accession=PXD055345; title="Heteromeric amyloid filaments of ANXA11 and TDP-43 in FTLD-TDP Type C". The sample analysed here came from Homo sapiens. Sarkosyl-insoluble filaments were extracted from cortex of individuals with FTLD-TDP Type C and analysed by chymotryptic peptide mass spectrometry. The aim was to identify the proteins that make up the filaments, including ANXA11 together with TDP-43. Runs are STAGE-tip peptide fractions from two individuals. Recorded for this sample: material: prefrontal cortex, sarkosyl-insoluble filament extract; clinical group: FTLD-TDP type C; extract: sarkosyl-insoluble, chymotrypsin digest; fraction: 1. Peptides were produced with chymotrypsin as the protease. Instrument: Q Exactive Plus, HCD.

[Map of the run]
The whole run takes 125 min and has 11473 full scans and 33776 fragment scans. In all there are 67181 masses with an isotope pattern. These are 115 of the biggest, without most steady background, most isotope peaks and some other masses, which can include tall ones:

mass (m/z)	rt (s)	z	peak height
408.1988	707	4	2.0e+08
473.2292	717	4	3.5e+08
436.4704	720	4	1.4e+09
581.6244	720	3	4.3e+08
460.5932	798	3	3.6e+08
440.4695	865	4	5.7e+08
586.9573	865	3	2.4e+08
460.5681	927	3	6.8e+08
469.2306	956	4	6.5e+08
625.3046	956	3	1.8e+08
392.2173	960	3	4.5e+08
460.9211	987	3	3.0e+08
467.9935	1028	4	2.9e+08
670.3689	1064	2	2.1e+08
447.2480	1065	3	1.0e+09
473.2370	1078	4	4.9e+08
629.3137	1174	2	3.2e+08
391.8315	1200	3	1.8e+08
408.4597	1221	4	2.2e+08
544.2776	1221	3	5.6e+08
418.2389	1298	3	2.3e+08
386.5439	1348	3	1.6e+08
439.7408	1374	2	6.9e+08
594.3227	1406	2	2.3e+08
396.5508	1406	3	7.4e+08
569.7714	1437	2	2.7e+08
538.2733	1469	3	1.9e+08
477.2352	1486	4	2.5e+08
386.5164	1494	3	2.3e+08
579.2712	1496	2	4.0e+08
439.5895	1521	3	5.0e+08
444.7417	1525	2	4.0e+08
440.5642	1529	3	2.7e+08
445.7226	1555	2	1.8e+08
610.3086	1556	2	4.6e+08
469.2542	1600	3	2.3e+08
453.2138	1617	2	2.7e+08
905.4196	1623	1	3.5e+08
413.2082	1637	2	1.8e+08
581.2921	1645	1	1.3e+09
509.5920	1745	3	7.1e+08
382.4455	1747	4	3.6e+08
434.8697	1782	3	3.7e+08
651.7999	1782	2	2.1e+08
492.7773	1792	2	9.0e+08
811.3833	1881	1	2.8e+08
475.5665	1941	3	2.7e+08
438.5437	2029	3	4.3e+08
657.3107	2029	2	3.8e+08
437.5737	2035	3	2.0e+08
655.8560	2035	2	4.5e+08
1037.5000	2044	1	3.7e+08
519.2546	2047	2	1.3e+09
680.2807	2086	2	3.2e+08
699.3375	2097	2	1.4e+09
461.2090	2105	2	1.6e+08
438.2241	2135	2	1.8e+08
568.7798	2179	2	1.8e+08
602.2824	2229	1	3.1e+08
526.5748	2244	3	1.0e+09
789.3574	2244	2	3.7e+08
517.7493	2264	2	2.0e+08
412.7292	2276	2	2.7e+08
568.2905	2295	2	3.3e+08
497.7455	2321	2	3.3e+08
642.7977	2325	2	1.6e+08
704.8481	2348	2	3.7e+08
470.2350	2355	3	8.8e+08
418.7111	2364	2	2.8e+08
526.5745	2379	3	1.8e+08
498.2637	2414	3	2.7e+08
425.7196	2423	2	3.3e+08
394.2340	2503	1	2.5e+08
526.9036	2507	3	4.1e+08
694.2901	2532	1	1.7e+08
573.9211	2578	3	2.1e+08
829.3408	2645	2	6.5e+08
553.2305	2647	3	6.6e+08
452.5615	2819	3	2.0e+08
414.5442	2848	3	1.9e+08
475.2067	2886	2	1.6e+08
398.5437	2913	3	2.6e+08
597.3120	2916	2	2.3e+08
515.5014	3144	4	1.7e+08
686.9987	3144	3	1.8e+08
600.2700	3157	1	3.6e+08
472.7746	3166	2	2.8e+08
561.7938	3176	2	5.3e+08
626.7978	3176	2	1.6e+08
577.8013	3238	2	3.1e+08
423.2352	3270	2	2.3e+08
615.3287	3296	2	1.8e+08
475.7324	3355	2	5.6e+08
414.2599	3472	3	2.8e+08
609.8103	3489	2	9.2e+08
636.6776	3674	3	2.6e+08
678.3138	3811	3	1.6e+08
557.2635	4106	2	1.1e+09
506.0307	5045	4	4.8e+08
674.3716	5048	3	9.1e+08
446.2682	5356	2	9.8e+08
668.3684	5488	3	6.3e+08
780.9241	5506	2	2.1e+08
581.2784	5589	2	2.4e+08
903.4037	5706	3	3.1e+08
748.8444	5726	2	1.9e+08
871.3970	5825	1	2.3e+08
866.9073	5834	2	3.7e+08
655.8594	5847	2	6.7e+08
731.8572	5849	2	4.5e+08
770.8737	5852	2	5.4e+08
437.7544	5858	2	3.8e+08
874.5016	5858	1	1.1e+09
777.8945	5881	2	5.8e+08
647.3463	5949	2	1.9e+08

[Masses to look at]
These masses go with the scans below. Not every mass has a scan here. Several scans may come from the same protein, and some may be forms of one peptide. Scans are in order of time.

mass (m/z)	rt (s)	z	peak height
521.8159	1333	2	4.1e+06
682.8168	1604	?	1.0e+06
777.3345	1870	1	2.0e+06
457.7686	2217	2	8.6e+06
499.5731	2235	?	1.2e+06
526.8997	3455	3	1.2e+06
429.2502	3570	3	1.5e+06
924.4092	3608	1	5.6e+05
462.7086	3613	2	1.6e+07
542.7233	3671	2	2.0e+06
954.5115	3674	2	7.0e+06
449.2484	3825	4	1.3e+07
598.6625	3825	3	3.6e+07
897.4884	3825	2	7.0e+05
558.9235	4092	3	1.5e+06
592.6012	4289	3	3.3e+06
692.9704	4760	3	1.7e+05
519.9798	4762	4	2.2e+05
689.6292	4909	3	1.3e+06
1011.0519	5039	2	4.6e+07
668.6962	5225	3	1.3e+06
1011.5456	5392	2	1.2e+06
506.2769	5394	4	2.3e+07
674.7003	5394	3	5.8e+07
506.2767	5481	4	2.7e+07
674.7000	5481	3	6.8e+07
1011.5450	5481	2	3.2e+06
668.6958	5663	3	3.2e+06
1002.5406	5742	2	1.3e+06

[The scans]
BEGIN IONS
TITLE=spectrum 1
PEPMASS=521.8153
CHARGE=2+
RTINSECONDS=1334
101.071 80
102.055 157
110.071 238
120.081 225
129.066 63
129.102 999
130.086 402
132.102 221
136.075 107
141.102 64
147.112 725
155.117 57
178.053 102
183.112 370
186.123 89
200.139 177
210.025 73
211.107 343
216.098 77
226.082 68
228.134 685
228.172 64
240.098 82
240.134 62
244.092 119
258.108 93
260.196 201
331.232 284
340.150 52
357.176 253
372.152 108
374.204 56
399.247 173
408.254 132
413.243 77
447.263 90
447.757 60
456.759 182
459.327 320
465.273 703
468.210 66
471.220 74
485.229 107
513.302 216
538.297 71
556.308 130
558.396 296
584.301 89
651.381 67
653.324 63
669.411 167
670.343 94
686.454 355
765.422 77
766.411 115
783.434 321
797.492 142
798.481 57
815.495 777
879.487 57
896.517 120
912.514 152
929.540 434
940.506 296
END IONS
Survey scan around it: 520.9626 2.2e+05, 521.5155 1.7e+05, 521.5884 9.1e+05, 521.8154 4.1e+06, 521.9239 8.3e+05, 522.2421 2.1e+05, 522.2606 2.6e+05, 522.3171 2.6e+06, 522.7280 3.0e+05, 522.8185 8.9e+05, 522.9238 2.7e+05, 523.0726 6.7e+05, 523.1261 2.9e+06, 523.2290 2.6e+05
Fragment assignments: y(1) (147.112), y(2) (260.196), y(3) (331.232), y(4) (459.327), y(5) (558.396), y(6) (686.454), y(7) (815.495), y(7)^2 (408.254), y(8) (929.540), y(8)^2 (465.273), b(2) (228.134), b(3) (357.176), b(5) (584.301), b(7) (783.434), b(8) (896.517), y(1)-H2O (129.102), y(1)-NH3 (130.086), y(7)-H2O (797.492), y(7)-H2O^2 (399.247), y(8)-NH3 (912.514), y(8)-NH3^2 (456.759), b(2)-NH3 (211.107), b(3)-NH3 (340.150), b(4)-NH3 (468.210), b(7)-H2O (765.422), b(7)-NH3 (766.411), b(8)-NH3 (879.487), a(2) (200.139), a(5) (556.308), precursor-NH3^2 (513.302), int NE-CO (216.098), int NE-H2O (226.082), int VK (228.172), int EQ-H2O (240.098), int NE (244.092), int EQ (258.108), int NEQ (372.152), int NEQV (471.220), imm(Q) (101.071), imm(E) (102.055)
ID: LNEQVKAIK
Confidence in the match: confident, 99%
Competing matches: none in contention

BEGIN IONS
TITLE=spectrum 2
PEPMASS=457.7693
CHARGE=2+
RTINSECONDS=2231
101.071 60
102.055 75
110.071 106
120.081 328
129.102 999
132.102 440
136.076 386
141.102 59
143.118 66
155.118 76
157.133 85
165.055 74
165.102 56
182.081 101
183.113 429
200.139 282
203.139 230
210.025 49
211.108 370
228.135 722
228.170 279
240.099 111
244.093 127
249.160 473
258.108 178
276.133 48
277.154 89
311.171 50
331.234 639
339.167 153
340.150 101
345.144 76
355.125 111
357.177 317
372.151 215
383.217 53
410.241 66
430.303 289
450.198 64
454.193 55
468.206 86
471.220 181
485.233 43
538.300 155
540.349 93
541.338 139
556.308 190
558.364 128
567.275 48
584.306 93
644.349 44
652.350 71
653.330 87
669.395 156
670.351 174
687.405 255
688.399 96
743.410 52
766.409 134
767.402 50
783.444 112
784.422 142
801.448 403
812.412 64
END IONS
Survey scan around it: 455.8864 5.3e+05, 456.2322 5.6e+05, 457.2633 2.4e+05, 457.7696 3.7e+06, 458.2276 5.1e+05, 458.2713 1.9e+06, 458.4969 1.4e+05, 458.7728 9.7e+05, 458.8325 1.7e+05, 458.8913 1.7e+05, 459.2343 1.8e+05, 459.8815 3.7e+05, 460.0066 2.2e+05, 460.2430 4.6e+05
Compared with scan 1, this peptide measures about 128.09 Da lighter. Shared peaks include scan 1's b(2), b(3), b(5) and b(7). Shifted by that mass: scan 1's y(2) to 132.102 (y(1) here), y(3) to 203.139 (y(2) here), y(4) to 331.234 (y(3) here), y(5) to 430.303 (y(4) here), y(6) to 558.364 (y(5) here).
Fragment assignments: y(1) (132.102), y(2) (203.139), y(3) (331.234), y(4) (430.303), y(5) (558.364), y(6) (687.405), y(7) (801.448), b(2) (228.135), b(3) (357.177), b(4) (485.233), b(5) (584.306), b(7) (783.444), y(5)-NH3 (541.338), y(6)-H2O (669.395), y(7)-NH3 (784.422), b(2)-NH3 (211.108), b(3)-H2O (339.167), b(3)-NH3 (340.150), b(4)-NH3 (468.206), b(5)-NH3 (567.275), b(7)-NH3 (766.409), b(7)-H2O^2 (383.217), a(2) (200.139), a(5) (556.308), int VK (228.170), int EQ-H2O (240.099), int NE (244.093), int EQ (258.108), int NEQ (372.151), int NEQV (471.220), imm(Q) (101.071), imm(E) (102.055)
ID: LNEQVKAI
Confidence in the match: confident, 99%
Competing matches: none in contention

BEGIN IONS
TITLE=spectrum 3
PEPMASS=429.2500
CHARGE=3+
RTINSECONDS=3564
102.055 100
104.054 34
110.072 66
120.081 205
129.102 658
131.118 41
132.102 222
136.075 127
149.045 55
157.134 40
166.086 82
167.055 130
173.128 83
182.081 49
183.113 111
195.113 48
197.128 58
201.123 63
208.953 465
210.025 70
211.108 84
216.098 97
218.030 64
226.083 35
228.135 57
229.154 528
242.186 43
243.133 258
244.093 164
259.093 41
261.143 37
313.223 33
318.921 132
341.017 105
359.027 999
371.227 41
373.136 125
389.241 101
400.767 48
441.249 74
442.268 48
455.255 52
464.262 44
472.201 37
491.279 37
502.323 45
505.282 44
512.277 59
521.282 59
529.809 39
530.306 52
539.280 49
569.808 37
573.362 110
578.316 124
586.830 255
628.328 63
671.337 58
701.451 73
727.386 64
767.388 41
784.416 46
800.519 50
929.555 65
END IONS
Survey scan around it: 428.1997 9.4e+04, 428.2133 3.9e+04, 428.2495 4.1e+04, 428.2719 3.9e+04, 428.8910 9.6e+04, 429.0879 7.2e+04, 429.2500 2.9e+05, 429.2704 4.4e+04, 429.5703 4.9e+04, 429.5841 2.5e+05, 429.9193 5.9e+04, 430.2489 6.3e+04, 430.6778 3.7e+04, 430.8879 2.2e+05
Relative to scan 1, this peptide measures about 243.11 Da heavier. Recurring here: scan 1's b(2). Moved by the same mass, divided by the ion's charge: scan 1's y(6) to 929.555 (y(8) here), y(7)^2 to 529.809 (y(9)^2 here), y(8)^2 to 586.830 (y(10)^2 here).
Fragment assignments: y(1) (132.102), y(2) (261.143), y(3) (389.241), y(4) (502.323), y(5) (573.362), y(6) (701.451), y(7) (800.519), y(7)^2 (400.767), y(8) (929.555), y(9)^2 (529.809), y(10)^2 (586.830), b(2) (228.135), b(7) (784.416), y(2)-H2O (243.133), y(3)-H2O (371.227), y(10)-NH3^2 (578.316), b(2)-NH3 (211.108), b(7)-NH3 (767.388), int KAI (313.223), int NEQ[Deamidated] (373.136), int AIKE (442.268), int NEQ[Deamidated]V (472.201), imm(E) (102.055), y(9)^2 M+1 (530.306)
ID: LNEQ[Deamidated]VKAIKEL
Confidence in the match: confident, 98%
Competing matches: none in contention

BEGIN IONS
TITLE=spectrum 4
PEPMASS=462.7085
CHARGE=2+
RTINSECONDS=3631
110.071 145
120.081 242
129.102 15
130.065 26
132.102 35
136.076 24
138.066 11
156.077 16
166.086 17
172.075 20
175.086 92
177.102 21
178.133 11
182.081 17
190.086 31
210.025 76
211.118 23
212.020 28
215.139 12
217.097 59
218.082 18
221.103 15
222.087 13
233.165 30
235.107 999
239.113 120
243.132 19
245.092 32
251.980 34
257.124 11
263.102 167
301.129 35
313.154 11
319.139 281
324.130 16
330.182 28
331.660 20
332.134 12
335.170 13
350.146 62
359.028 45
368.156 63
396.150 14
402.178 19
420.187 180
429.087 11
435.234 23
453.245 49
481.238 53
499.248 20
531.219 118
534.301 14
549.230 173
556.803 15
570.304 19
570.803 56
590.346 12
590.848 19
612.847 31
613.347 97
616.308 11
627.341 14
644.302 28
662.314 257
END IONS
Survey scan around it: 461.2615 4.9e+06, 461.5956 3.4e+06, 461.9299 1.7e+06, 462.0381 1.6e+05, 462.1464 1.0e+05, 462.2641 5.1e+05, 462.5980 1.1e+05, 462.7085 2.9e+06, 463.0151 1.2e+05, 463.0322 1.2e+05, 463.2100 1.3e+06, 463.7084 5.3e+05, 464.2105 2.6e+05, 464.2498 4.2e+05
Fragment assignments: y(1) (182.081), y(2) (319.139), y(3) (420.187), y(4) (549.230), y(5) (662.314), y(5)^2 (331.660), b(2) (263.102), y(2)-H2O (301.129), y(3)-H2O (402.178), y(4)-H2O (531.219), y(5)-H2O (644.302), b(2)-H2O (245.092), a(2) (235.107), int TH-CO (211.118), int IE-CO (215.139), int TH-H2O (221.103), int TH (239.113), int IE (243.132), int ETH-H2O (350.146), int ETH (368.156), int IETH (481.238), imm(H) (110.071), imm(F) (120.081), imm(Y) (136.076)
ID: DFIETHY
Confidence in the match: confident, 99%
Competing matches: none in contention

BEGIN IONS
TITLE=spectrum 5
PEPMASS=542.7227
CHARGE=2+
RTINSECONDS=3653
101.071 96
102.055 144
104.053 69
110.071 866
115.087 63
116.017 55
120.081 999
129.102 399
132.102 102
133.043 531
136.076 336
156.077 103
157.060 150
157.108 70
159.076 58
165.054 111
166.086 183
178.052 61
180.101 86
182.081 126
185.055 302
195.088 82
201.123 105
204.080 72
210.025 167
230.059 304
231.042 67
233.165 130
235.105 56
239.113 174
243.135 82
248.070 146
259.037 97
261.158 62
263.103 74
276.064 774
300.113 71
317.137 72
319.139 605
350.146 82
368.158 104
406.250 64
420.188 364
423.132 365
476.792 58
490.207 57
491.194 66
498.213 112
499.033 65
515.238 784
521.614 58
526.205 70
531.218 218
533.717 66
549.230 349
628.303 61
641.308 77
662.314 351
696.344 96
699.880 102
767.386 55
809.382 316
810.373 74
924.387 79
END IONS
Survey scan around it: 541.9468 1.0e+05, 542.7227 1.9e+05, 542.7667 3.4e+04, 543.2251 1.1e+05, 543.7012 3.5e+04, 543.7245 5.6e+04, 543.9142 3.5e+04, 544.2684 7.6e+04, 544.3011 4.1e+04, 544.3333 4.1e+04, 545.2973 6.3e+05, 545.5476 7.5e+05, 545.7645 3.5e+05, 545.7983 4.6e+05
Compared with scan 4, this peptide measures about 160.03 Da heavier. Recurring here: that scan's y(1), y(2), y(3), y(4) and y(5). Shifted by that mass: scan 4's b(2) to 423.132 (b(3) here).
Fragment assignments: y(1) (182.081), y(2) (319.139), y(3) (420.188), y(4) (549.230), y(5) (662.314), y(6) (809.382), b(2) (276.064), b(3) (423.132), y(4)-H2O (531.218), a(1) (133.043), a(2) (248.070), precursor-H2O^2 (533.717), int FI-CO (233.165), int DF-CO (235.105), int TH (239.113), int IE (243.135), int FI (261.158), int DF (263.103), int ETH-H2O (350.146), int ETH (368.158), imm(E) (102.055), imm(H) (110.071), imm(F) (120.081), imm(Y) (136.076)
ID: C[Carbamidomethyl]DFIETHY
Confidence in the match: confident, 99%
Competing matches: none in contention

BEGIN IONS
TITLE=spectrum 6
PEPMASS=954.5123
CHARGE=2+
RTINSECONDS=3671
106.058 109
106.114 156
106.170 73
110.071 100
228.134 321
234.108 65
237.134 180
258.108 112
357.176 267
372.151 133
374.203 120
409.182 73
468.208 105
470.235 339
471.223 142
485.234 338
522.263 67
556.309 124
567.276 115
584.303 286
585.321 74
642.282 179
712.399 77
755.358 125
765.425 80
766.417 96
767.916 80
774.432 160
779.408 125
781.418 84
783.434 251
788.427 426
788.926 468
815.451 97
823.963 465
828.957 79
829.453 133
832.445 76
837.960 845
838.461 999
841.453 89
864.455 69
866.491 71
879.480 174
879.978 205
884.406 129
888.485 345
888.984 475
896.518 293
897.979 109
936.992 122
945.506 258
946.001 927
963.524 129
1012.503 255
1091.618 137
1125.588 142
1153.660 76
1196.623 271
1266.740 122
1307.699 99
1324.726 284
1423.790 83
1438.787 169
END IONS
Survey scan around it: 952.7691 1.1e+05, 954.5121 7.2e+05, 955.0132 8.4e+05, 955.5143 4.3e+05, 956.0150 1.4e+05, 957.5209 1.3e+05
Relative to scan 1, this peptide measures about 865.39 Da heavier. The peaks in common include that scan's b(2), b(3), b(5), b(7) and b(8). Moved by the same mass: scan 1's y(1) to 1012.503 (y(9) here), y(2) to 1125.588 (y(10) here), y(3) to 1196.623 (y(11) here), y(4) to 1324.726 (y(12) here), y(5) to 1423.790 (y(13) here).
Fragment assignments: y(2) (234.108), y(4) (470.235), y(6) (642.282), y(8) (884.406), y(9) (1012.503), y(10) (1125.588), y(11) (1196.623), y(12) (1324.726), y(13) (1423.790), b(2) (228.134), b(3) (357.176), b(4) (485.234), b(5) (584.303), b(6) (712.399), b(7) (783.434), b(8) (896.518), b(10) (1153.660), b(11) (1266.740), b(13) (1438.787), b(14)^2 (788.427), b(15)^2 (837.960), b(16)^2 (888.485), y(12)-NH3 (1307.699), y(14)-NH3^2 (767.916), b(4)-NH3 (468.208), b(5)-NH3 (567.276), b(7)-H2O (765.425), b(15)-H2O^2 (828.957), b(15)-NH3^2 (829.453), b(16)-NH3^2 (879.978), a(5) (556.309), precursor-H2O^2 (945.506), precursor-NH3^2 (946.001), int HV (237.134), int EQ (258.108), int NEQ (372.151), int GDHV (409.182), imm(H) (110.071), b(14)^2 M+1 (788.926), b(15)^2 M+1 (838.461), b(16)^2 M+1 (888.984)
ID: LNEQVKAIKELGDHVTN
Confidence in the match: confident, 99%
Competing matches: none in contention

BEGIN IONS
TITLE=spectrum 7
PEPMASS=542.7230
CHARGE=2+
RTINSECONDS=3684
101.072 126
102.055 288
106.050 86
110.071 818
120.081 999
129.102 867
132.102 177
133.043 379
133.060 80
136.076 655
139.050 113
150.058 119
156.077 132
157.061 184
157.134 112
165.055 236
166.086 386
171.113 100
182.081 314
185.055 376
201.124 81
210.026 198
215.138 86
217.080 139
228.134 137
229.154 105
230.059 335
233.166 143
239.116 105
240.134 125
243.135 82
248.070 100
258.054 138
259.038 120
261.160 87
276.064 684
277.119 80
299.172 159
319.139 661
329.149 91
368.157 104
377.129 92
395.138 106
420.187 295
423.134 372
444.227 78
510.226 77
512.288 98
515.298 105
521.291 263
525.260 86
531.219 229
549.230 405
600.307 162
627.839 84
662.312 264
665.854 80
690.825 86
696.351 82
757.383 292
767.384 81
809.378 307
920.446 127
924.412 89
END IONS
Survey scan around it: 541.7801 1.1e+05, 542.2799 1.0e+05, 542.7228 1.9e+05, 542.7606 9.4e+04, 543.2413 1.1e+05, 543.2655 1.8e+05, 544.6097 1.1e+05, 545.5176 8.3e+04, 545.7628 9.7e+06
Same precursor as scan 5. Shared peaks include that scan's b(2), b(3), y(1), y(2), y(3), y(4), y(5) and y(6).
Fragment assignments: y(1) (182.081), y(2) (319.139), y(3) (420.187), y(4) (549.230), y(5) (662.312), y(6) (809.378), y(7) (924.412), b(2) (276.064), b(3) (423.134), y(4)-H2O (531.219), b(2)-H2O (258.054), a(1) (133.043), a(2) (248.070), a(3) (395.138), int IE-CO (215.138), int FI-CO (233.166), int TH (239.116), int IE (243.135), int FI (261.160), int ETH (368.157), imm(E) (102.055), imm(H) (110.071), imm(F) (120.081), imm(Y) (136.076)
ID: C[Carbamidomethyl]DFIETHY
Confidence in the match: confident, 99%
Competing matches: none in contention

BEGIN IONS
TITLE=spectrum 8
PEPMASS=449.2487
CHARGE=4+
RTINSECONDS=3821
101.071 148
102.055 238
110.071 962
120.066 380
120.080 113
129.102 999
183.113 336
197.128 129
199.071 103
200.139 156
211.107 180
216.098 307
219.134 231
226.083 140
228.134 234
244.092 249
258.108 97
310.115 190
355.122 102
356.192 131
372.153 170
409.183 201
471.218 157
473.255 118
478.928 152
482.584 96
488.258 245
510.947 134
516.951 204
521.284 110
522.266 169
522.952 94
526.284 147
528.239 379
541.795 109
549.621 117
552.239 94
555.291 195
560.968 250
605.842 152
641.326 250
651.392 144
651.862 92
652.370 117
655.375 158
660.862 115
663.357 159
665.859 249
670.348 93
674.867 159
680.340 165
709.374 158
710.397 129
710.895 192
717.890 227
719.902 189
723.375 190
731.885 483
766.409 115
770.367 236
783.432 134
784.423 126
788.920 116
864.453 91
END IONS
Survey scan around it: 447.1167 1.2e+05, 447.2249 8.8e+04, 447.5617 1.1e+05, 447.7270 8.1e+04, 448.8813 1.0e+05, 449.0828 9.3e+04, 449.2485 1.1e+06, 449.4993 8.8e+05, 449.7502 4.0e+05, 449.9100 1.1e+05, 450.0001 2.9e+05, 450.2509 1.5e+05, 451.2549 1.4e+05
Relative to scan 6, this peptide measures about 114.04 Da lighter. Shared peaks include scan 6's b(2) and b(7). Moved by the same mass: scan 6's y(2) to 120.066 (y(1) here), y(4) to 356.192 (y(3) here), y(6) to 528.239 (y(5) here), y(8) to 770.367 (y(7) here).
Fragment assignments: y(1) (120.066), y(2) (219.134), y(3) (356.192), y(4) (471.218), y(5) (528.239), y(6) (641.326), y(7) (770.367), y(10)^2 (541.795), y(11)^2 (605.842), y(12)^2 (655.375), y(14)^3 (522.952), y(15)^3 (560.968), b(2) (228.134), b(7) (783.432), b(13)^2 (719.902), y(1)-H2O (102.055), y(13)-H2O^2 (710.397), b(2)-NH3 (211.107), b(7)-NH3 (766.409), b(13)-H2O^2 (710.895), a(2) (200.139), int GDH (310.115), int NEQ (372.153), int GDHV (409.183), imm(Q) (101.071), imm(H) (110.071)
ID: LNEQVKAIKELGDHVT
Confidence in the match: confident, 99%
Competing matches: none in contention

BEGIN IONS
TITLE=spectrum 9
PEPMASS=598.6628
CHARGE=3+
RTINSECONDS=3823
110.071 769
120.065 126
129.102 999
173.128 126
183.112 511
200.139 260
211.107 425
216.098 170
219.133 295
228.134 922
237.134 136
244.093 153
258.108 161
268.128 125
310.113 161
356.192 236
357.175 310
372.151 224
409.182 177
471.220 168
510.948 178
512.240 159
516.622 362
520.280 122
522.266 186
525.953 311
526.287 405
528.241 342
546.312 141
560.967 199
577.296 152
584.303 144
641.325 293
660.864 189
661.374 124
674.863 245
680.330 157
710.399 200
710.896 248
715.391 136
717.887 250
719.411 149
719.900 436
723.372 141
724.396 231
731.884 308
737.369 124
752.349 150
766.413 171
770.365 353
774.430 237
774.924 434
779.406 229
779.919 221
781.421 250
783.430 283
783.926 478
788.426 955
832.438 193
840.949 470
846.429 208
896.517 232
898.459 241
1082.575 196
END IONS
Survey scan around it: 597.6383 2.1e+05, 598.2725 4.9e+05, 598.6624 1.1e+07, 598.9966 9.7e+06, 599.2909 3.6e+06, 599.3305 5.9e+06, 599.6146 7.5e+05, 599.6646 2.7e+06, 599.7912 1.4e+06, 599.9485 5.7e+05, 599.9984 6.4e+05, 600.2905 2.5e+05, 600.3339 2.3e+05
Same neutral mass as scan 8, in a different charge state and at about the same time. The peaks in common include scan 8's y(1), y(2), y(3), y(4), y(5), y(6), y(7) and y(15)^3.
Fragment assignments: y(1) (120.065), y(2) (219.133), y(3) (356.192), y(4) (471.220), y(5) (528.241), y(6) (641.325), y(7) (770.365), y(8) (898.459), y(10) (1082.575), y(13)^2 (719.411), y(14)^2 (783.926), y(15)^2 (840.949), y(15)^3 (560.967), b(2) (228.134), b(3) (357.175), b(5) (584.303), b(7) (783.430), b(8) (896.517), b(13)^2 (719.900), b(14)^2 (788.426), y(7)-H2O (752.349), y(13)-H2O^2 (710.399), y(14)-H2O^2 (774.924), y(15)-NH3^2 (832.438), b(2)-NH3 (211.107), b(7)-NH3 (766.413), b(13)-H2O^2 (710.896), b(14)-NH3^2 (779.919), a(2) (200.139), int NE-CO (216.098), int HV (237.134), int NE (244.093), int EQ (258.108), int GDH (310.113), int NEQ (372.151), int GDHV (409.182), imm(H) (110.071)
ID: LNEQVKAIKELGDHVT
Confidence in the match: confident, 99%
Competing matches: none in contention

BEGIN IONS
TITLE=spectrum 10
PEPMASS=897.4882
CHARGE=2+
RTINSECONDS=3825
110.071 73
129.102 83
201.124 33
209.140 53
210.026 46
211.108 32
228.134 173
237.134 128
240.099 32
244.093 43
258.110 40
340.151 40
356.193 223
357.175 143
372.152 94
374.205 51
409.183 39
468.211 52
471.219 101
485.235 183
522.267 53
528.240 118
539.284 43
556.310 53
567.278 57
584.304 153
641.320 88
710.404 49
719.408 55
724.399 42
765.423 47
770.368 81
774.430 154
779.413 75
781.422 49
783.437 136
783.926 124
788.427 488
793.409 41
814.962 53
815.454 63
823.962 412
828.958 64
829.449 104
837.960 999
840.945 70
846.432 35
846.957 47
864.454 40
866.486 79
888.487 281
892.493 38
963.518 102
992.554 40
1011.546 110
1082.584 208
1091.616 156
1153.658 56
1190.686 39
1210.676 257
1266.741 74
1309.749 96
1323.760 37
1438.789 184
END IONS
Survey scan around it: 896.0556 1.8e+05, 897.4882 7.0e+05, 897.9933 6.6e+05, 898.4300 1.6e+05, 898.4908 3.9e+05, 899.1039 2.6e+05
The same neutral mass as scan 8, at another charge and at about the same time. Recurring here: that scan's b(2), b(7), y(3), y(4), y(5), y(6) and y(7).
Fragment assignments: y(3) (356.193), y(4) (471.219), y(5) (528.240), y(6) (641.320), y(7) (770.368), y(9) (1011.546), y(10) (1082.584), y(11) (1210.676), y(12) (1309.749), y(13)^2 (719.408), y(14)^2 (783.926), y(15)^2 (840.945), b(2) (228.134), b(3) (357.175), b(4) (485.235), b(5) (584.304), b(7) (783.437), b(10) (1153.658), b(11) (1266.741), b(12) (1323.760), b(13) (1438.789), b(14)^2 (788.427), b(15)^2 (837.960), y(2)-H2O (201.124), y(13)-H2O^2 (710.404), b(2)-NH3 (211.108), b(3)-NH3 (340.151), b(4)-NH3 (468.211), b(5)-NH3 (567.278), b(7)-H2O (765.423), b(15)-H2O^2 (828.958), b(15)-NH3^2 (829.449), a(5) (556.310), precursor-H2O^2 (888.487), int HV-CO (209.140), int HV (237.134), int EQ-H2O (240.099), int NE (244.093), int EQ (258.110), int NEQ (372.152), int GDHV (409.183), imm(H) (110.071)
ID: LNEQVKAIKELGDHVT
Confidence in the match: confident, 99%
Competing matches: none in contention

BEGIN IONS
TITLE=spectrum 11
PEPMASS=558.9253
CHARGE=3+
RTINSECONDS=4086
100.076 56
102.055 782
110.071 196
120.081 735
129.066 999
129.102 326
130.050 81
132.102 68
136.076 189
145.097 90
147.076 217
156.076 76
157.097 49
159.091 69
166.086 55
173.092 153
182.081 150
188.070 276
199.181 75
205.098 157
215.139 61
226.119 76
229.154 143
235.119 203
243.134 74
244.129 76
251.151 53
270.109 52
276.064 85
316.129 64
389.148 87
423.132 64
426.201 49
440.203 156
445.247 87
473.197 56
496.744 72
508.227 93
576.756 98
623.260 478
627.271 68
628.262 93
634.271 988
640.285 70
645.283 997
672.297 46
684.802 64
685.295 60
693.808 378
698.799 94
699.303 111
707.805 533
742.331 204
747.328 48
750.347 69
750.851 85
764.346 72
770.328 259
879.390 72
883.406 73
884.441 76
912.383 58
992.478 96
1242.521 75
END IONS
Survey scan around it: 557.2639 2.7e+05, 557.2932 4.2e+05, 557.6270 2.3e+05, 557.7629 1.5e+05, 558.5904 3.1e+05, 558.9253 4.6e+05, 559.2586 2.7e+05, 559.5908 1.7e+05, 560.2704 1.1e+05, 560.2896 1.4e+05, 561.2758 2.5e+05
Fragment assignments: b(2) (173.092), b(6) (645.283), b(7) (742.331), b(8) (879.390), b(8)^2 (440.203), b(9) (992.478), b(9)^2 (496.744), b(10)^2 (576.756), b(11)^2 (634.271), b(12)^2 (707.805), b(13)^2 (764.346), y(1)-H2O (130.050), y(2)-H2O (243.134), b(3)-H2O (270.109), b(6)-H2O (627.271), b(6)-NH3 (628.262), b(12)-H2O^2 (698.799), a(2) (145.097), int PH (235.119), int DK (244.129), int HL (251.151), int C[Carbamidomethyl]D (276.064), int LC[Carbamidomethyl]D (389.148), int C[Carbamidomethyl]DF (423.132), int DKND (473.197), int PHLC[Carbamidomethyl]D (623.260), int PHLC[Carbamidomethyl]DF (770.328), imm(E) (102.055), imm(H) (110.071), imm(F) (120.081), b(12)-H2O^2 M+1 (699.303)
ID: ATDKNDPHLC[Carbamidomethyl]DFIE
Confidence in the match: probable, 90%
Competing matches: none in contention

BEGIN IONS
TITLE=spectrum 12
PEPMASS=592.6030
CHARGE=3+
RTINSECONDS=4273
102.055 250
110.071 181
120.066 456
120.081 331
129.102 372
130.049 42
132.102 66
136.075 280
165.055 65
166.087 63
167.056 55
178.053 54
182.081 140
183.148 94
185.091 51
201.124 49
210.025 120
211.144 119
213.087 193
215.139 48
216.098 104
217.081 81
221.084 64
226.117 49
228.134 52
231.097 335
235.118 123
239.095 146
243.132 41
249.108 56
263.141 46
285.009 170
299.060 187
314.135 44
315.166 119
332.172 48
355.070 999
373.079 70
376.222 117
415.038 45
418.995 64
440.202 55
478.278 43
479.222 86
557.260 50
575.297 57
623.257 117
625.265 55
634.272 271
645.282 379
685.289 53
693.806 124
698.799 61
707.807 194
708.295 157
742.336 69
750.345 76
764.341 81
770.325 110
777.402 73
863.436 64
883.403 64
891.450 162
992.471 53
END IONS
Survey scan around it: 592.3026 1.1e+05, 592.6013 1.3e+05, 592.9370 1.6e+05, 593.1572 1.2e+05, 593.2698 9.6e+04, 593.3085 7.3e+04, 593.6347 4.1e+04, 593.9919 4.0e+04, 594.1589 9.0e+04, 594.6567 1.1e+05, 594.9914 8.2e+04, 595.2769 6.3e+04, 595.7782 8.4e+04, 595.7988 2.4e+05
Compared with scan 11, the neutral mass is about 101.03 Da heavier. The peaks in common include scan 11's b(6), b(7), b(8)^2, b(9), b(11)^2, b(12)^2 and b(13)^2.
Fragment assignments: y(1) (120.066), y(2) (249.108), b(6) (645.282), b(7) (742.336), b(8)^2 (440.202), b(9) (992.471), b(11)^2 (634.272), b(12)^2 (707.807), b(13)^2 (764.341), y(1)-H2O (102.055), y(2)-H2O (231.097), y(9)-H2O^2 (557.260), b(11)-H2O^2 (625.265), b(12)-H2O^2 (698.799), int PHLC[Carbamidomethyl]D (623.257), int PHLC[Carbamidomethyl]DF (770.325), imm(H) (110.071), imm(F) (120.081)
ID: ATDKNDPHLC[Carbamidomethyl]DFIET
Confidence in the match: confident, 99%
Competing matches: none in contention

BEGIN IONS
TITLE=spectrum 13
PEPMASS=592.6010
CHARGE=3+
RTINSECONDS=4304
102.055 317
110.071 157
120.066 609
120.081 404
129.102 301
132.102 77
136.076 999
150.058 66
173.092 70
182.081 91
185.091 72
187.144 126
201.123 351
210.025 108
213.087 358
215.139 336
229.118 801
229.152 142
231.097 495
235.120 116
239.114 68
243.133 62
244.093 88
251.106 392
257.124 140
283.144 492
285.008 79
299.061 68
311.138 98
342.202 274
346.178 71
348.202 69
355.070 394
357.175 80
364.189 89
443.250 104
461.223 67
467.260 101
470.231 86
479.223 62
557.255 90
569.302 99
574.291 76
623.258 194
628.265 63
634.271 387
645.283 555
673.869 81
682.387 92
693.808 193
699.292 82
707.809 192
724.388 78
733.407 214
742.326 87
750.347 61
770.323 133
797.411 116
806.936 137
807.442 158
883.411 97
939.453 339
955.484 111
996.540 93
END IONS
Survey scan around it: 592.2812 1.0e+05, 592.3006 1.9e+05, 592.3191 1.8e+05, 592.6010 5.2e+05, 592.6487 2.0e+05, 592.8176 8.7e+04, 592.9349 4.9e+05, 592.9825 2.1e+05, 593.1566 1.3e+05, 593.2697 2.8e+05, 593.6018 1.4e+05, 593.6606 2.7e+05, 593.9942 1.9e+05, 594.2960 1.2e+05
The same precursor as scan 12. Shared peaks include scan 12's b(6), b(11)^2, b(12)^2 and y(1).
Fragment assignments: y(1) (120.066), b(2) (173.092), b(6) (645.283), b(11)^2 (634.271), b(12)^2 (707.809), y(1)-H2O (102.055), y(2)-H2O (231.097), y(9)-H2O^2 (557.255), b(12)-NH3^2 (699.292), int PHL (348.202), int PHLC[Carbamidomethyl]D (623.258), int PHLC[Carbamidomethyl]DF (770.323), imm(H) (110.071), imm(F) (120.081)
ID: ATDKNDPHLC[Carbamidomethyl]DFIET
Confidence in the match: probable, 90%
Competing matches: none in contention

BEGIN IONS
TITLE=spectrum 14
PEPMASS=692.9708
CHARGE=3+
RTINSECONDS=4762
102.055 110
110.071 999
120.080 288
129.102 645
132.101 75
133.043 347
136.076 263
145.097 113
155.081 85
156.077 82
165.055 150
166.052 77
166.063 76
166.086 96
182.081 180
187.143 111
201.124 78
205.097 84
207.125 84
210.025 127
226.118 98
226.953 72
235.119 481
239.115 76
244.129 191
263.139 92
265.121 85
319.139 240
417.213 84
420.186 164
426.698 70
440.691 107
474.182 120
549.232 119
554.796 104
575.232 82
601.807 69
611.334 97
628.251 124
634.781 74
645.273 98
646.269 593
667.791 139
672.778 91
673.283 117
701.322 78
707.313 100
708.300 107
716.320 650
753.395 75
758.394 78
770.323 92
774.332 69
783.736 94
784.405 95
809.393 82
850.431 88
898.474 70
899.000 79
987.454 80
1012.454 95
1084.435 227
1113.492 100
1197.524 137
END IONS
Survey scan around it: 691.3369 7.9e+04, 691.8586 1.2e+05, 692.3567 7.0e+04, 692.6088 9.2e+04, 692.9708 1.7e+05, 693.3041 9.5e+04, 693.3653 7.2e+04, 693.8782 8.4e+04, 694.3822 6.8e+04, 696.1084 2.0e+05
Relative to scan 7, this peptide measures about 992.46 Da heavier. Shared peaks include that scan's y(1), y(2), y(3), y(4) and y(6).
Fragment assignments: y(1) (182.081), y(2) (319.139), y(3) (420.186), y(4) (549.232), y(6) (809.393), y(8) (1084.435), y(9) (1197.524), y(10)^2 (667.791), y(11)^2 (716.320), b(6) (646.269), b(8)^2 (440.691), b(12)^2 (708.300), y(11)-H2O^2 (707.313), b(2)-H2O (155.081), b(6)-H2O (628.251), a(2) (145.097), int PH-CO (207.125), int PH (235.119), int TH (239.115), int DK (244.129), int DKN[Deamidated]D (474.182), int PHLC[Carbamidomethyl]DF (770.323), imm(E) (102.055), imm(H) (110.071), imm(F) (120.080), imm(C(cam)) (133.043), imm(Y) (136.076)
ID: ATDKN[Deamidated]DPHLC[Carbamidomethyl]DFIETHY
Confidence in the match: probable, 95%
Competing matches: none in contention

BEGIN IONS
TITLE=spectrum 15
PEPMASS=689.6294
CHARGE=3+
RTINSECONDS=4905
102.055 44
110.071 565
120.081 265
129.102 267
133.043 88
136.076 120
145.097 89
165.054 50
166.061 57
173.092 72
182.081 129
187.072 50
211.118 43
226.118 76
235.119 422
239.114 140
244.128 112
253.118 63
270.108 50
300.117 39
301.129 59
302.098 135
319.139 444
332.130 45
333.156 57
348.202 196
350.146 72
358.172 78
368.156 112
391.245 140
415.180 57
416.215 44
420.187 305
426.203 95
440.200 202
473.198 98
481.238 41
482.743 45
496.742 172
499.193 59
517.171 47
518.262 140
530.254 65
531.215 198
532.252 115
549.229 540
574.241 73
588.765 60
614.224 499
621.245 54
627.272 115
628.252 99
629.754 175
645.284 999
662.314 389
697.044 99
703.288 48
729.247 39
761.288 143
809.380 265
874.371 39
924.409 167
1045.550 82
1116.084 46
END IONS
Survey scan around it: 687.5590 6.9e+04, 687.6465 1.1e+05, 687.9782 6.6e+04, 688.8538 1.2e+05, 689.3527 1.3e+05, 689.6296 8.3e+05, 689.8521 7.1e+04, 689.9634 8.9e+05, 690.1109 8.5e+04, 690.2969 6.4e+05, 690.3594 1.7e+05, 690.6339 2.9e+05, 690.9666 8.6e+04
Against scan 14, the neutral mass is about 10.02 Da lighter. Recurring here: that scan's y(1), y(2), y(3), y(4) and y(6). Shifted by that mass, divided by the ion's charge: scan 14's b(12)^2 to 703.288.
Fragment assignments: y(1) (182.081), y(2) (319.139), y(3) (420.187), y(4) (549.229), y(5) (662.314), y(6) (809.380), y(7) (924.409), b(2) (173.092), b(4) (416.215), b(5) (530.254), b(6) (645.284), b(8)^2 (440.200), b(9)^2 (496.742), b(11)^2 (629.754), b(12)^2 (703.288), y(2)-H2O (301.129), y(4)-H2O (531.215), b(3)-H2O (270.108), b(6)-H2O (627.272), b(6)-NH3 (628.252), b(11)-NH3^2 (621.245), a(2) (145.097), int TH-CO (211.118), int PH (235.119), int TH (239.114), int DK (244.128), int PHL (348.202), int DPH (350.146), int DKN (358.172), int ETH (368.156), int DKND (473.198), int IETH (481.238), int PHLC[Trioxidation] (499.193), int HLC[Trioxidation]D (517.171), int PHLC[Trioxidation]D (614.224), int PHLC[Trioxidation]DF (761.288), imm(E) (102.055), imm(H) (110.071), imm(F) (120.081), imm(Y) (136.076)
ID: ATDKNDPHLC[Trioxidation]DFIETHY
Confidence in the match: probable, 90%
Competing matches: none in contention

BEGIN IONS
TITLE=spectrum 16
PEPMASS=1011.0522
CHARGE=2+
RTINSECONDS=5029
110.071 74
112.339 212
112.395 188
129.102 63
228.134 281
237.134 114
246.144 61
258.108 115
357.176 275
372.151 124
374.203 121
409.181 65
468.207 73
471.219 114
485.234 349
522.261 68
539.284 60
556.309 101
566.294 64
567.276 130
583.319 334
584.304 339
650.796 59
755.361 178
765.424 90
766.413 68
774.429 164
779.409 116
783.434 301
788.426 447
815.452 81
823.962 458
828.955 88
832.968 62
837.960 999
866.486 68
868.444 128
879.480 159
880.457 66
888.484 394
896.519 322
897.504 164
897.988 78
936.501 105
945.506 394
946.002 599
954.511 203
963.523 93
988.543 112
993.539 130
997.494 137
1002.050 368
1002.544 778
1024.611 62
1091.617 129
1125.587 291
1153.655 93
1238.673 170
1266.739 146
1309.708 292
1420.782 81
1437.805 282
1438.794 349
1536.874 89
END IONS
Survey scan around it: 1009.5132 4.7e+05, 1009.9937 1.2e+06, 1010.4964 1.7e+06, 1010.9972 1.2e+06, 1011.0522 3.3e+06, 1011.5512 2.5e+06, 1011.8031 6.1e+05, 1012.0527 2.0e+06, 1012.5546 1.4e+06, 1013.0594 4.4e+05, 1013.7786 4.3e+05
Relative to scan 6, this peptide measures about 113.08 Da heavier. Shared peaks include scan 6's b(7), b(8), b(10), b(11), b(13), b(14)^2, b(15)^2 and b(16)^2. Shifted by that mass: scan 6's y(4) to 583.319 (y(5) here), y(6) to 755.361 (y(7) here), y(8) to 997.494 (y(9) here), y(9) to 1125.587 (y(10) here), y(10) to 1238.673 (y(11) here).
Fragment assignments: y(2) (246.144), y(5) (583.319), y(7) (755.361), y(8) (868.444), y(9) (997.494), y(10) (1125.587), y(11) (1238.673), y(12) (1309.708), y(13) (1437.805), y(14) (1536.874), y(15)^2 (832.968), y(17)^2 (954.511), b(2) (228.134), b(3) (357.176), b(4) (485.234), b(5) (584.304), b(7) (783.434), b(8) (896.519), b(9) (1024.611), b(10) (1153.655), b(11) (1266.739), b(13) (1438.794), b(14)^2 (788.426), b(15)^2 (837.960), b(16)^2 (888.484), b(17)^2 (945.506), y(15)-H2O^2 (823.962), y(17)-NH3^2 (946.002), b(4)-NH3 (468.207), b(5)-H2O (566.294), b(5)-NH3 (567.276), b(7)-H2O (765.424), b(7)-NH3 (766.413), b(13)-H2O (1420.782), b(15)-H2O^2 (828.955), b(17)-H2O^2 (936.501), a(5) (556.309), precursor-H2O^2 (1002.050), precursor-NH3^2 (1002.544), int HV (237.134), int EQ (258.108), int NEQ (372.151), int GDHV (409.181), int NEQV (471.219), imm(H) (110.071)
ID: LNEQVKAIKELGDHVTNL
Confidence in the match: confident, 99%
Competing matches: none in contention

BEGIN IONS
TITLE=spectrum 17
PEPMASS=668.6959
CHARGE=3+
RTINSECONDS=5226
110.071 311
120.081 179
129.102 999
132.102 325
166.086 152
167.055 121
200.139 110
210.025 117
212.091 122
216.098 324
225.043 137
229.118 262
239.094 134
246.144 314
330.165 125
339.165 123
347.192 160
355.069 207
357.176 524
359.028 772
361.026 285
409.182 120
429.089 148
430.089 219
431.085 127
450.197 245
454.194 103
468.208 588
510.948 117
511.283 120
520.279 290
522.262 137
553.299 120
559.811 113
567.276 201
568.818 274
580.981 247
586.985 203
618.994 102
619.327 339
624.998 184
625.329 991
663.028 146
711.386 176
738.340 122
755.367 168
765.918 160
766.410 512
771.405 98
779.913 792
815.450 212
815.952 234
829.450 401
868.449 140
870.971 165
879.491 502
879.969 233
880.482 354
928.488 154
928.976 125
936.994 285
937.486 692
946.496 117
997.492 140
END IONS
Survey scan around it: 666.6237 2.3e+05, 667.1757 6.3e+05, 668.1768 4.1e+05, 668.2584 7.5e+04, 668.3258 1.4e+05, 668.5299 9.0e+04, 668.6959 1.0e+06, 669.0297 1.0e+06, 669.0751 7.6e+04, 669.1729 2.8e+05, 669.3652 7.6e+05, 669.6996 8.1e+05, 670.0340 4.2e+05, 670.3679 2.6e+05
Against scan 16, this peptide measures about 17.02 Da lighter. The peaks in common include scan 16's b(3), y(2), y(7), y(8) and y(9). Moved by the same mass, divided by the ion's charge: that scan's b(4) to 468.208, b(5) to 567.276, b(7) to 766.410, b(8) to 879.491, b(14)^2 to 779.913.
Fragment assignments: y(1) (132.102), y(2) (246.144), y(3) (347.192), y(7) (755.367), y(8) (868.449), y(9) (997.492), b(3) (357.176), b(4) (468.208), b(5) (567.276), b(7) (766.410), b(8) (879.491), b(10)^2 (568.818), b(13)^2 (711.386), b(14)^2 (779.913), b(15)^2 (829.450), b(16)^2 (879.969), b(17)^2 (936.994), y(2)-NH3 (229.118), y(3)-NH3 (330.165), y(7)-NH3 (738.340), y(15)-H2O^2 (815.450), y(17)-NH3^2 (937.486), b(3)-H2O (339.165), b(4)-H2O (450.197), b(10)-H2O^2 (559.811), b(14)-NH3^2 (771.405), b(16)-H2O^2 (870.971), b(17)-NH3^2 (928.488), a(2) (200.139), int TN (216.098), int GDHV (409.182), int NEQ[Ammonia-loss]V (454.194), imm(H) (110.071), y(15)-H2O^2 M+1 (815.952)
ID: LNEQ[Ammonia-loss]VKAIKELGDHVTNL
Confidence in the match: likely, 75%
Competing matches: none in contention

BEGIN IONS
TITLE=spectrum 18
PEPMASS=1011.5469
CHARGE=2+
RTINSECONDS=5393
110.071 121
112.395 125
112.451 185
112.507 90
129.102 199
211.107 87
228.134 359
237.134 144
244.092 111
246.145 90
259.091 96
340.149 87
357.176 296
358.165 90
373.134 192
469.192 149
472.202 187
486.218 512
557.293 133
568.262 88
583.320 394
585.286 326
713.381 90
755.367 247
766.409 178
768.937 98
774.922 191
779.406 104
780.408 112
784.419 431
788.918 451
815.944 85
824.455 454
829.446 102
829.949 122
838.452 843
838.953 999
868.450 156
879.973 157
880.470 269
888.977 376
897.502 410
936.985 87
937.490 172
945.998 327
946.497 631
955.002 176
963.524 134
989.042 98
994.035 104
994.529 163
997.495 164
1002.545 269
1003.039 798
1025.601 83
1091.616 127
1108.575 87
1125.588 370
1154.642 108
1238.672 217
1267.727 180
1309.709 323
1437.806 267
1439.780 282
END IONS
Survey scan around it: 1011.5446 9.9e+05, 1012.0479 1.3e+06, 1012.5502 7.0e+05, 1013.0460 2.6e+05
Relative to scan 16, the neutral mass is about 0.99 Da heavier. Recurring here: that scan's y(5), y(7), y(8), y(9), y(10), y(11), y(12) and y(13). Shifted by that mass: that scan's b(4) to 486.218, b(5) to 585.286, b(7) to 784.419, b(8) to 897.502, b(9) to 1025.601.
Fragment assignments: y(2) (246.145), y(5) (583.320), y(7) (755.367), y(8) (868.450), y(9) (997.495), y(10) (1125.588), y(11) (1238.672), y(12) (1309.709), y(13) (1437.806), y(14)^2 (768.937), y(17)^2 (955.002), b(2) (228.134), b(3) (357.176), b(4) (486.218), b(5) (585.286), b(6) (713.381), b(7) (784.419), b(8) (897.502), b(9) (1025.601), b(10) (1154.642), b(11) (1267.727), b(13) (1439.780), b(14)^2 (788.918), b(15)^2 (838.452), b(16)^2 (888.977), b(17)^2 (945.998), y(15)-H2O^2 (824.455), y(17)-NH3^2 (946.497), b(2)-NH3 (211.107), b(3)-NH3 (340.149), b(4)-NH3 (469.192), b(5)-NH3 (568.262), b(7)-H2O (766.409), b(8)-NH3 (880.470), b(14)-NH3^2 (780.408), b(15)-H2O^2 (829.446), b(16)-H2O^2 (879.973), b(17)-H2O^2 (936.985), b(17)-NH3^2 (937.490), a(5) (557.293), precursor-H2O^2 (1002.545), precursor-NH3^2 (1003.039), int HV (237.134), int NE (244.092), int EQ[Deamidated] (259.091), int NEQ[Deamidated] (373.134), int NEQ[Deamidated]V (472.202), imm(H) (110.071), b(15)-H2O^2 M+1 (829.949), b(15)^2 M+1 (838.953)
ID: LNEQ[Deamidated]VKAIKELGDHVTNL
Confidence in the match: probable, 95%
Competing matches: none in contention

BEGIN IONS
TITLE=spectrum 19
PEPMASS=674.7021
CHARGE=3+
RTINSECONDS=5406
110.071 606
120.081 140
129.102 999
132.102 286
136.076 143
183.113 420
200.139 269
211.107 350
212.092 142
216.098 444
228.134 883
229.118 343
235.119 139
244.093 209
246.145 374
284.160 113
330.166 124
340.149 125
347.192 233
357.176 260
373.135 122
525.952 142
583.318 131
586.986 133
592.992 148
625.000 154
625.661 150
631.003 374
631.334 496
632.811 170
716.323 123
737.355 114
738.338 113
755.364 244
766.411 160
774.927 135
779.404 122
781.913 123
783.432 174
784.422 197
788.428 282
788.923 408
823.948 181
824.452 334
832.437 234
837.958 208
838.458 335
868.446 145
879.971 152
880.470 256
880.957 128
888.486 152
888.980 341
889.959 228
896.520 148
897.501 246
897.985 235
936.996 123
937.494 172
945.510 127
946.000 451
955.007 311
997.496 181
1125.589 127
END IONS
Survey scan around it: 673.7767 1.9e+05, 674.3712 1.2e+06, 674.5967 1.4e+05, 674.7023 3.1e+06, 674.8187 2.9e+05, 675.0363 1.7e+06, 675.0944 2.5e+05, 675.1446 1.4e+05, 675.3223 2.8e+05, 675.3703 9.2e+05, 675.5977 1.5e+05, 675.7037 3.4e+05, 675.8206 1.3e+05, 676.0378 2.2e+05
Same neutral mass as scan 18, in a different charge state and at about the same time. Shared peaks include that scan's b(17)^2, y(2), y(5), y(7), y(8), y(9), y(10) and y(17)^2.
Fragment assignments: y(1) (132.102), y(2) (246.145), y(3) (347.192), y(5) (583.318), y(7) (755.364), y(8) (868.446), y(9) (997.496), y(10) (1125.589), y(16)^2 (897.985), y(17)^2 (955.007), b(2) (228.134), b(3) (357.176), b(7) (784.422), b(8) (897.501), b(14)^2 (788.923), b(15)^2 (838.458), b(16)^2 (888.980), b(17)^2 (946.000), y(2)-NH3 (229.118), y(3)-NH3 (330.166), y(7)-H2O (737.355), y(7)-NH3 (738.338), y(15)-H2O^2 (824.452), b(2)-NH3 (211.107), b(3)-NH3 (340.149), b(7)-H2O (766.411), b(8)-NH3 (880.470), b(16)-H2O^2 (879.971), b(17)-H2O^2 (936.996), b(17)-NH3^2 (937.494), a(2) (200.139), int TN (216.098), int NE (244.093), int NEQ[Deamidated] (373.135), imm(H) (110.071)
ID: LNEQ[Deamidated]VKAIKELGDHVTNL
Confidence in the match: probable, 90%
Competing matches: none in contention

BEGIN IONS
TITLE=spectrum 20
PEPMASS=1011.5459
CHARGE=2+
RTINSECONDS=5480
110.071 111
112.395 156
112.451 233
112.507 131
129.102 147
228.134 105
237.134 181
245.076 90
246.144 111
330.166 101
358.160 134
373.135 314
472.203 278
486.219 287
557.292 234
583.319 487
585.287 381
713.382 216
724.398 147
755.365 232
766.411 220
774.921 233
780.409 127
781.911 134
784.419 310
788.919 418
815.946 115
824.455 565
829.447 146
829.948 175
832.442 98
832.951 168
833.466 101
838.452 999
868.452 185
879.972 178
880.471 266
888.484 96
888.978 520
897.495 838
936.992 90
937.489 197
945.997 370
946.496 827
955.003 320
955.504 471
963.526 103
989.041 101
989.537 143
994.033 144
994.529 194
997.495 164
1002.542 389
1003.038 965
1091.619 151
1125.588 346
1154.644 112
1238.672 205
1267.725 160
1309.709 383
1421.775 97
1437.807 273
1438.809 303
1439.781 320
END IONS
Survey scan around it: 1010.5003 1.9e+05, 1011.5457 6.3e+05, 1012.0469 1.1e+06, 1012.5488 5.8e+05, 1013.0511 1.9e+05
Same precursor as scan 18. A modification may sit on another residue here, which would move the fragments between the two sites. Recurring here: scan 18's y(7), y(8), y(9), y(10), y(11), y(12), y(13) and y(17)^2.
Fragment assignments: y(2) (246.144), y(5) (583.319), y(7) (755.365), y(8) (868.452), y(9) (997.495), y(10) (1125.588), y(11) (1238.672), y(12) (1309.709), y(13) (1437.807), y(17)^2 (955.003), b(3) (358.160), b(4) (486.219), b(5) (585.287), b(6) (713.382), b(7) (784.419), b(8) (897.495), b(10) (1154.644), b(11) (1267.725), b(13) (1439.781), b(14)^2 (788.919), b(15)^2 (838.452), b(16)^2 (888.978), b(17)^2 (945.997), y(2)-H2O (228.134), y(15)-NH3^2 (824.455), y(16)-H2O^2 (888.484), y(17)-NH3^2 (946.496), b(7)-H2O (766.411), b(8)-NH3 (880.471), b(14)-NH3^2 (780.409), b(15)-H2O^2 (829.447), b(15)-NH3^2 (829.948), b(16)-H2O^2 (879.972), b(17)-H2O^2 (936.992), b(17)-NH3^2 (937.489), a(3) (330.166), a(5) (557.292), precursor-H2O^2 (1002.542), precursor-NH3^2 (1003.038), int HV (237.134), int N[Deamidated]E (245.076), int N[Deamidated]EQ (373.135), int N[Deamidated]EQV (472.203), imm(H) (110.071), y(17)^2 M+1 (955.504), y(13) M+1 (1438.809)
ID: LN[Deamidated]EQVKAIKELGDHVTNL
Confidence in the match: probable, 90%
Competing matches: none in contention

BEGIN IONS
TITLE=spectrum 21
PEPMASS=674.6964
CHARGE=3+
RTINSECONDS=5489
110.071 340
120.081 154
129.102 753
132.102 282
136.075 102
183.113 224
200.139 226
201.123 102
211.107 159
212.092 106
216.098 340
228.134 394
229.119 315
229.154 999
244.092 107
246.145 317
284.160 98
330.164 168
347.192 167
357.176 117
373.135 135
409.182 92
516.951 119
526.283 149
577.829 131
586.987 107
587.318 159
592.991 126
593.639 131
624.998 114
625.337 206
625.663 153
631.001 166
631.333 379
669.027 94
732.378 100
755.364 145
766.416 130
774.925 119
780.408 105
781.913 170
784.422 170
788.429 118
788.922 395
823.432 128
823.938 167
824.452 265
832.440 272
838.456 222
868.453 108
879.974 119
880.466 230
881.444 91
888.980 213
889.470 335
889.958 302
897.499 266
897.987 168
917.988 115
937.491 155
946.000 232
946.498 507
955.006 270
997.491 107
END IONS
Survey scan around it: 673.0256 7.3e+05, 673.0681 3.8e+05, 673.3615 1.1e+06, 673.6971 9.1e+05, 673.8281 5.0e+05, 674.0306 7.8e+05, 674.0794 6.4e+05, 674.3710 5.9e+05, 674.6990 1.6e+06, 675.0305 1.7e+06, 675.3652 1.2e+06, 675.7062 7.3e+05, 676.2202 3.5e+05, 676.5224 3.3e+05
The same neutral mass as scan 20, in a different charge state and at about the same time. A modification may sit on another residue here, which would move the fragments between the two sites. Shared peaks include that scan's b(15)^2, b(16)^2, b(17)^2, y(2), y(7), y(8), y(9) and y(17)^2.
Fragment assignments: y(1) (132.102), y(2) (246.145), y(3) (347.192), y(7) (755.364), y(8) (868.453), y(9) (997.491), y(16)^2 (897.987), y(17)^2 (955.006), b(2) (228.134), b(3) (357.176), b(7) (784.422), b(8) (897.499), b(10)^2 (577.829), b(14)^2 (788.922), b(15)^2 (838.456), b(16)^2 (888.980), b(17)^2 (946.000), y(2)-NH3 (229.119), y(3)-NH3 (330.164), y(15)-H2O^2 (824.452), y(16)-NH3^2 (889.470), y(17)-NH3^2 (946.498), b(2)-NH3 (211.107), b(7)-H2O (766.416), b(14)-NH3^2 (780.408), b(16)-H2O^2 (879.974), b(17)-NH3^2 (937.491), a(2) (200.139), precursor-NH3^3 (669.027), int VT-H2O (183.113), int VT (201.123), int TN (216.098), int NE (244.092), int NEQ[Deamidated] (373.135), int GDHV (409.182), imm(H) (110.071)
ID: LNEQ[Deamidated]VKAIKELGDHVTNL
Confidence in the match: probable, 85%
Competing matches: none in contention

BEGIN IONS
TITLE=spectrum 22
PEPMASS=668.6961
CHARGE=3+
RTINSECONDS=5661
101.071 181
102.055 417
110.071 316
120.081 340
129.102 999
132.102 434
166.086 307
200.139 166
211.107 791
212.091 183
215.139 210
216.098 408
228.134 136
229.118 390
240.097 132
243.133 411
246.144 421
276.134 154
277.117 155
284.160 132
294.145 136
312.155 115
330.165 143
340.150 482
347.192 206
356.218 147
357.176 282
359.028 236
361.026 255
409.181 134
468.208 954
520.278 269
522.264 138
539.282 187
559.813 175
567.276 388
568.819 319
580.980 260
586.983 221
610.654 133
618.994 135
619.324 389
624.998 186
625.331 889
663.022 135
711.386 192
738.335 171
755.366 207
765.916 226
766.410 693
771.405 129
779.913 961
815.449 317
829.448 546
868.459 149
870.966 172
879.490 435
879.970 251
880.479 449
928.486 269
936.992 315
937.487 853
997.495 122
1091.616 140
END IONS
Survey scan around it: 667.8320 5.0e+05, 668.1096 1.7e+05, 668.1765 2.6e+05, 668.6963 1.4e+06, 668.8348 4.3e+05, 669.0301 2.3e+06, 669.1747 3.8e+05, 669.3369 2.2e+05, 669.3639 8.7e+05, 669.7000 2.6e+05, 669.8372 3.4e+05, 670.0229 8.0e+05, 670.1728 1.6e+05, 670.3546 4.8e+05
Fragment assignments: none made
ID: none found

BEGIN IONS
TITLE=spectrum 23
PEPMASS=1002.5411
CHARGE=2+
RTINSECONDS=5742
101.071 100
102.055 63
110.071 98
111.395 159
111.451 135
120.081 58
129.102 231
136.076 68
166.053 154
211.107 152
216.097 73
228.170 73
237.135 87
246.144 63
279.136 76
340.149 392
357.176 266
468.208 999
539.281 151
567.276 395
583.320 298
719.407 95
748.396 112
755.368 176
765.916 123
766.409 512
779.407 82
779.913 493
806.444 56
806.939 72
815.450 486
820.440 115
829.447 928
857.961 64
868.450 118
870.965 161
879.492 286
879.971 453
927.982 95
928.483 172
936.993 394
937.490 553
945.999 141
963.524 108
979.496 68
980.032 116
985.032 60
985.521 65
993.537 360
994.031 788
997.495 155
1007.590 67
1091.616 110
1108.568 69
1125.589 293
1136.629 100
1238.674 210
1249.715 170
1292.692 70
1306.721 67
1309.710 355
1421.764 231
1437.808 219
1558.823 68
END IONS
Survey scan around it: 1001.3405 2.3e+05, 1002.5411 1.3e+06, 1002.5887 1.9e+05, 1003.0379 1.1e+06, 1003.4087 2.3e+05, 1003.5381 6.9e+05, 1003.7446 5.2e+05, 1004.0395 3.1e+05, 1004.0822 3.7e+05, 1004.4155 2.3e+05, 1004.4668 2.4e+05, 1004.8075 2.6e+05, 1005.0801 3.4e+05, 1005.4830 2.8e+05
Relative to scan 16, this peptide measures about 17.02 Da lighter. Recurring here: that scan's y(5), y(7), y(8), y(9), y(10), y(11), y(12) and y(13). Moved by the same mass: that scan's b(2) to 211.107, b(3) to 340.149, b(4) to 468.208, b(5) to 567.276, b(7) to 766.409.
Fragment assignments: y(2) (246.144), y(5) (583.320), y(7) (755.368), y(8) (868.450), y(9) (997.495), y(10) (1125.589), y(11) (1238.674), y(12) (1309.710), y(13) (1437.808), y(13)^2 (719.407), y(17)^2 (945.999), b(2) (211.107), b(3) (340.149), b(4) (468.208), b(5) (567.276), b(7) (766.409), b(8) (879.492), b(9) (1007.590), b(10) (1136.629), b(11) (1249.715), b(13) (1421.764), b(14) (1558.823), b(14)^2 (779.913), b(15)^2 (829.447), b(16)^2 (879.971), b(17)^2 (936.993), y(10)-NH3 (1108.568), y(12)-NH3 (1292.692), y(17)-NH3^2 (937.490), b(7)-H2O (748.396), b(15)-H2O^2 (820.440), b(16)-H2O^2 (870.965), b(17)-H2O^2 (927.982), b(17)-NH3^2 (928.483), a(5) (539.281), precursor-H2O^2 (993.537), precursor-NH3^2 (994.031), int TN (216.097), int VK (228.170), int HV (237.135), int EQV (357.176), imm(Q) (101.071), imm(E) (102.055), imm(H) (110.071)
ID: LN[Ammonia-loss]EQVKAIKELGDHVTNL
Confidence in the match: likely, 65%
Competing matches: LNEQ[Ammonia-loss]VKAIKELGDHVTNL, unlikely, 10%
The fragments leave the site open.

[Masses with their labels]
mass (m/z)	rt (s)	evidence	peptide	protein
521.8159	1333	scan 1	LNEQVKAIK	FTH1
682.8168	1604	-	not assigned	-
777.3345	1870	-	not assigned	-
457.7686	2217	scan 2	LNEQVKAI	FTH1
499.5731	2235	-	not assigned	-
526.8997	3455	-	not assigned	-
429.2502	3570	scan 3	LNEQ[Deamidated]VKAIKEL	FTH1
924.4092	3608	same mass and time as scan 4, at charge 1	DFIETHY	FTH1
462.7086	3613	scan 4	DFIETHY	FTH1
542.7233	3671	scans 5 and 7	C[Carbamidomethyl]DFIETHY	FTH1
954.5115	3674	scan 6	LNEQVKAIKELGDHVTN	FTH1
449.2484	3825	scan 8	LNEQVKAIKELGDHVT	FTH1
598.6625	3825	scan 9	LNEQVKAIKELGDHVT	FTH1
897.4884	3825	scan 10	LNEQVKAIKELGDHVT	FTH1
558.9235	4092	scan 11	ATDKNDPHLC[Carbamidomethyl]DFIE	FTH1
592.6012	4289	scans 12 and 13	ATDKNDPHLC[Carbamidomethyl]DFIET	FTH1
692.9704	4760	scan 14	ATDKN[Deamidated]DPHLC[Carbamidomethyl]DFIETHY	FTH1
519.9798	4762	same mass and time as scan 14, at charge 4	ATDKN[Deamidated]DPHLC[Carbamidomethyl]DFIETHY	FTH1
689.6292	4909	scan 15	ATDKNDPHLC[Trioxidation]DFIETHY	FTH1
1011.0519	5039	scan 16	LNEQVKAIKELGDHVTNL	FTH1
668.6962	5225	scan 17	LNEQ[Ammonia-loss]VKAIKELGDHVTNL (uncertain)	FTH1, if the peptide is right
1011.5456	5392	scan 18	LNEQ[Deamidated]VKAIKELGDHVTNL	FTH1
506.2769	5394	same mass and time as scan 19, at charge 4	LNEQ[Deamidated]VKAIKELGDHVTNL	FTH1
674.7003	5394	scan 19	LNEQ[Deamidated]VKAIKELGDHVTNL	FTH1
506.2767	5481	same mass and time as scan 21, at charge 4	LNEQ[Deamidated]VKAIKELGDHVTNL	FTH1
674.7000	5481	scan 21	LNEQ[Deamidated]VKAIKELGDHVTNL	FTH1
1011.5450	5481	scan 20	LN[Deamidated]EQVKAIKELGDHVTNL	FTH1
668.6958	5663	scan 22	not assigned	-
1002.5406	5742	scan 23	LN[Ammonia-loss]EQVKAIKELGDHVTNL (uncertain)	FTH1, if the peptide is right

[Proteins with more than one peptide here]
- Scans 1, 2, 3, 4, 5, 6, 7, 8, 9, 10, 11, 12, 13, 14, 15, 16, 18, 19, 20 and 21: 11 peptides of Ferritin heavy chain (FTH1, P02794). These scans cover residues 122-156 of its 183 residues. Scans 17 and 23 may belong here too.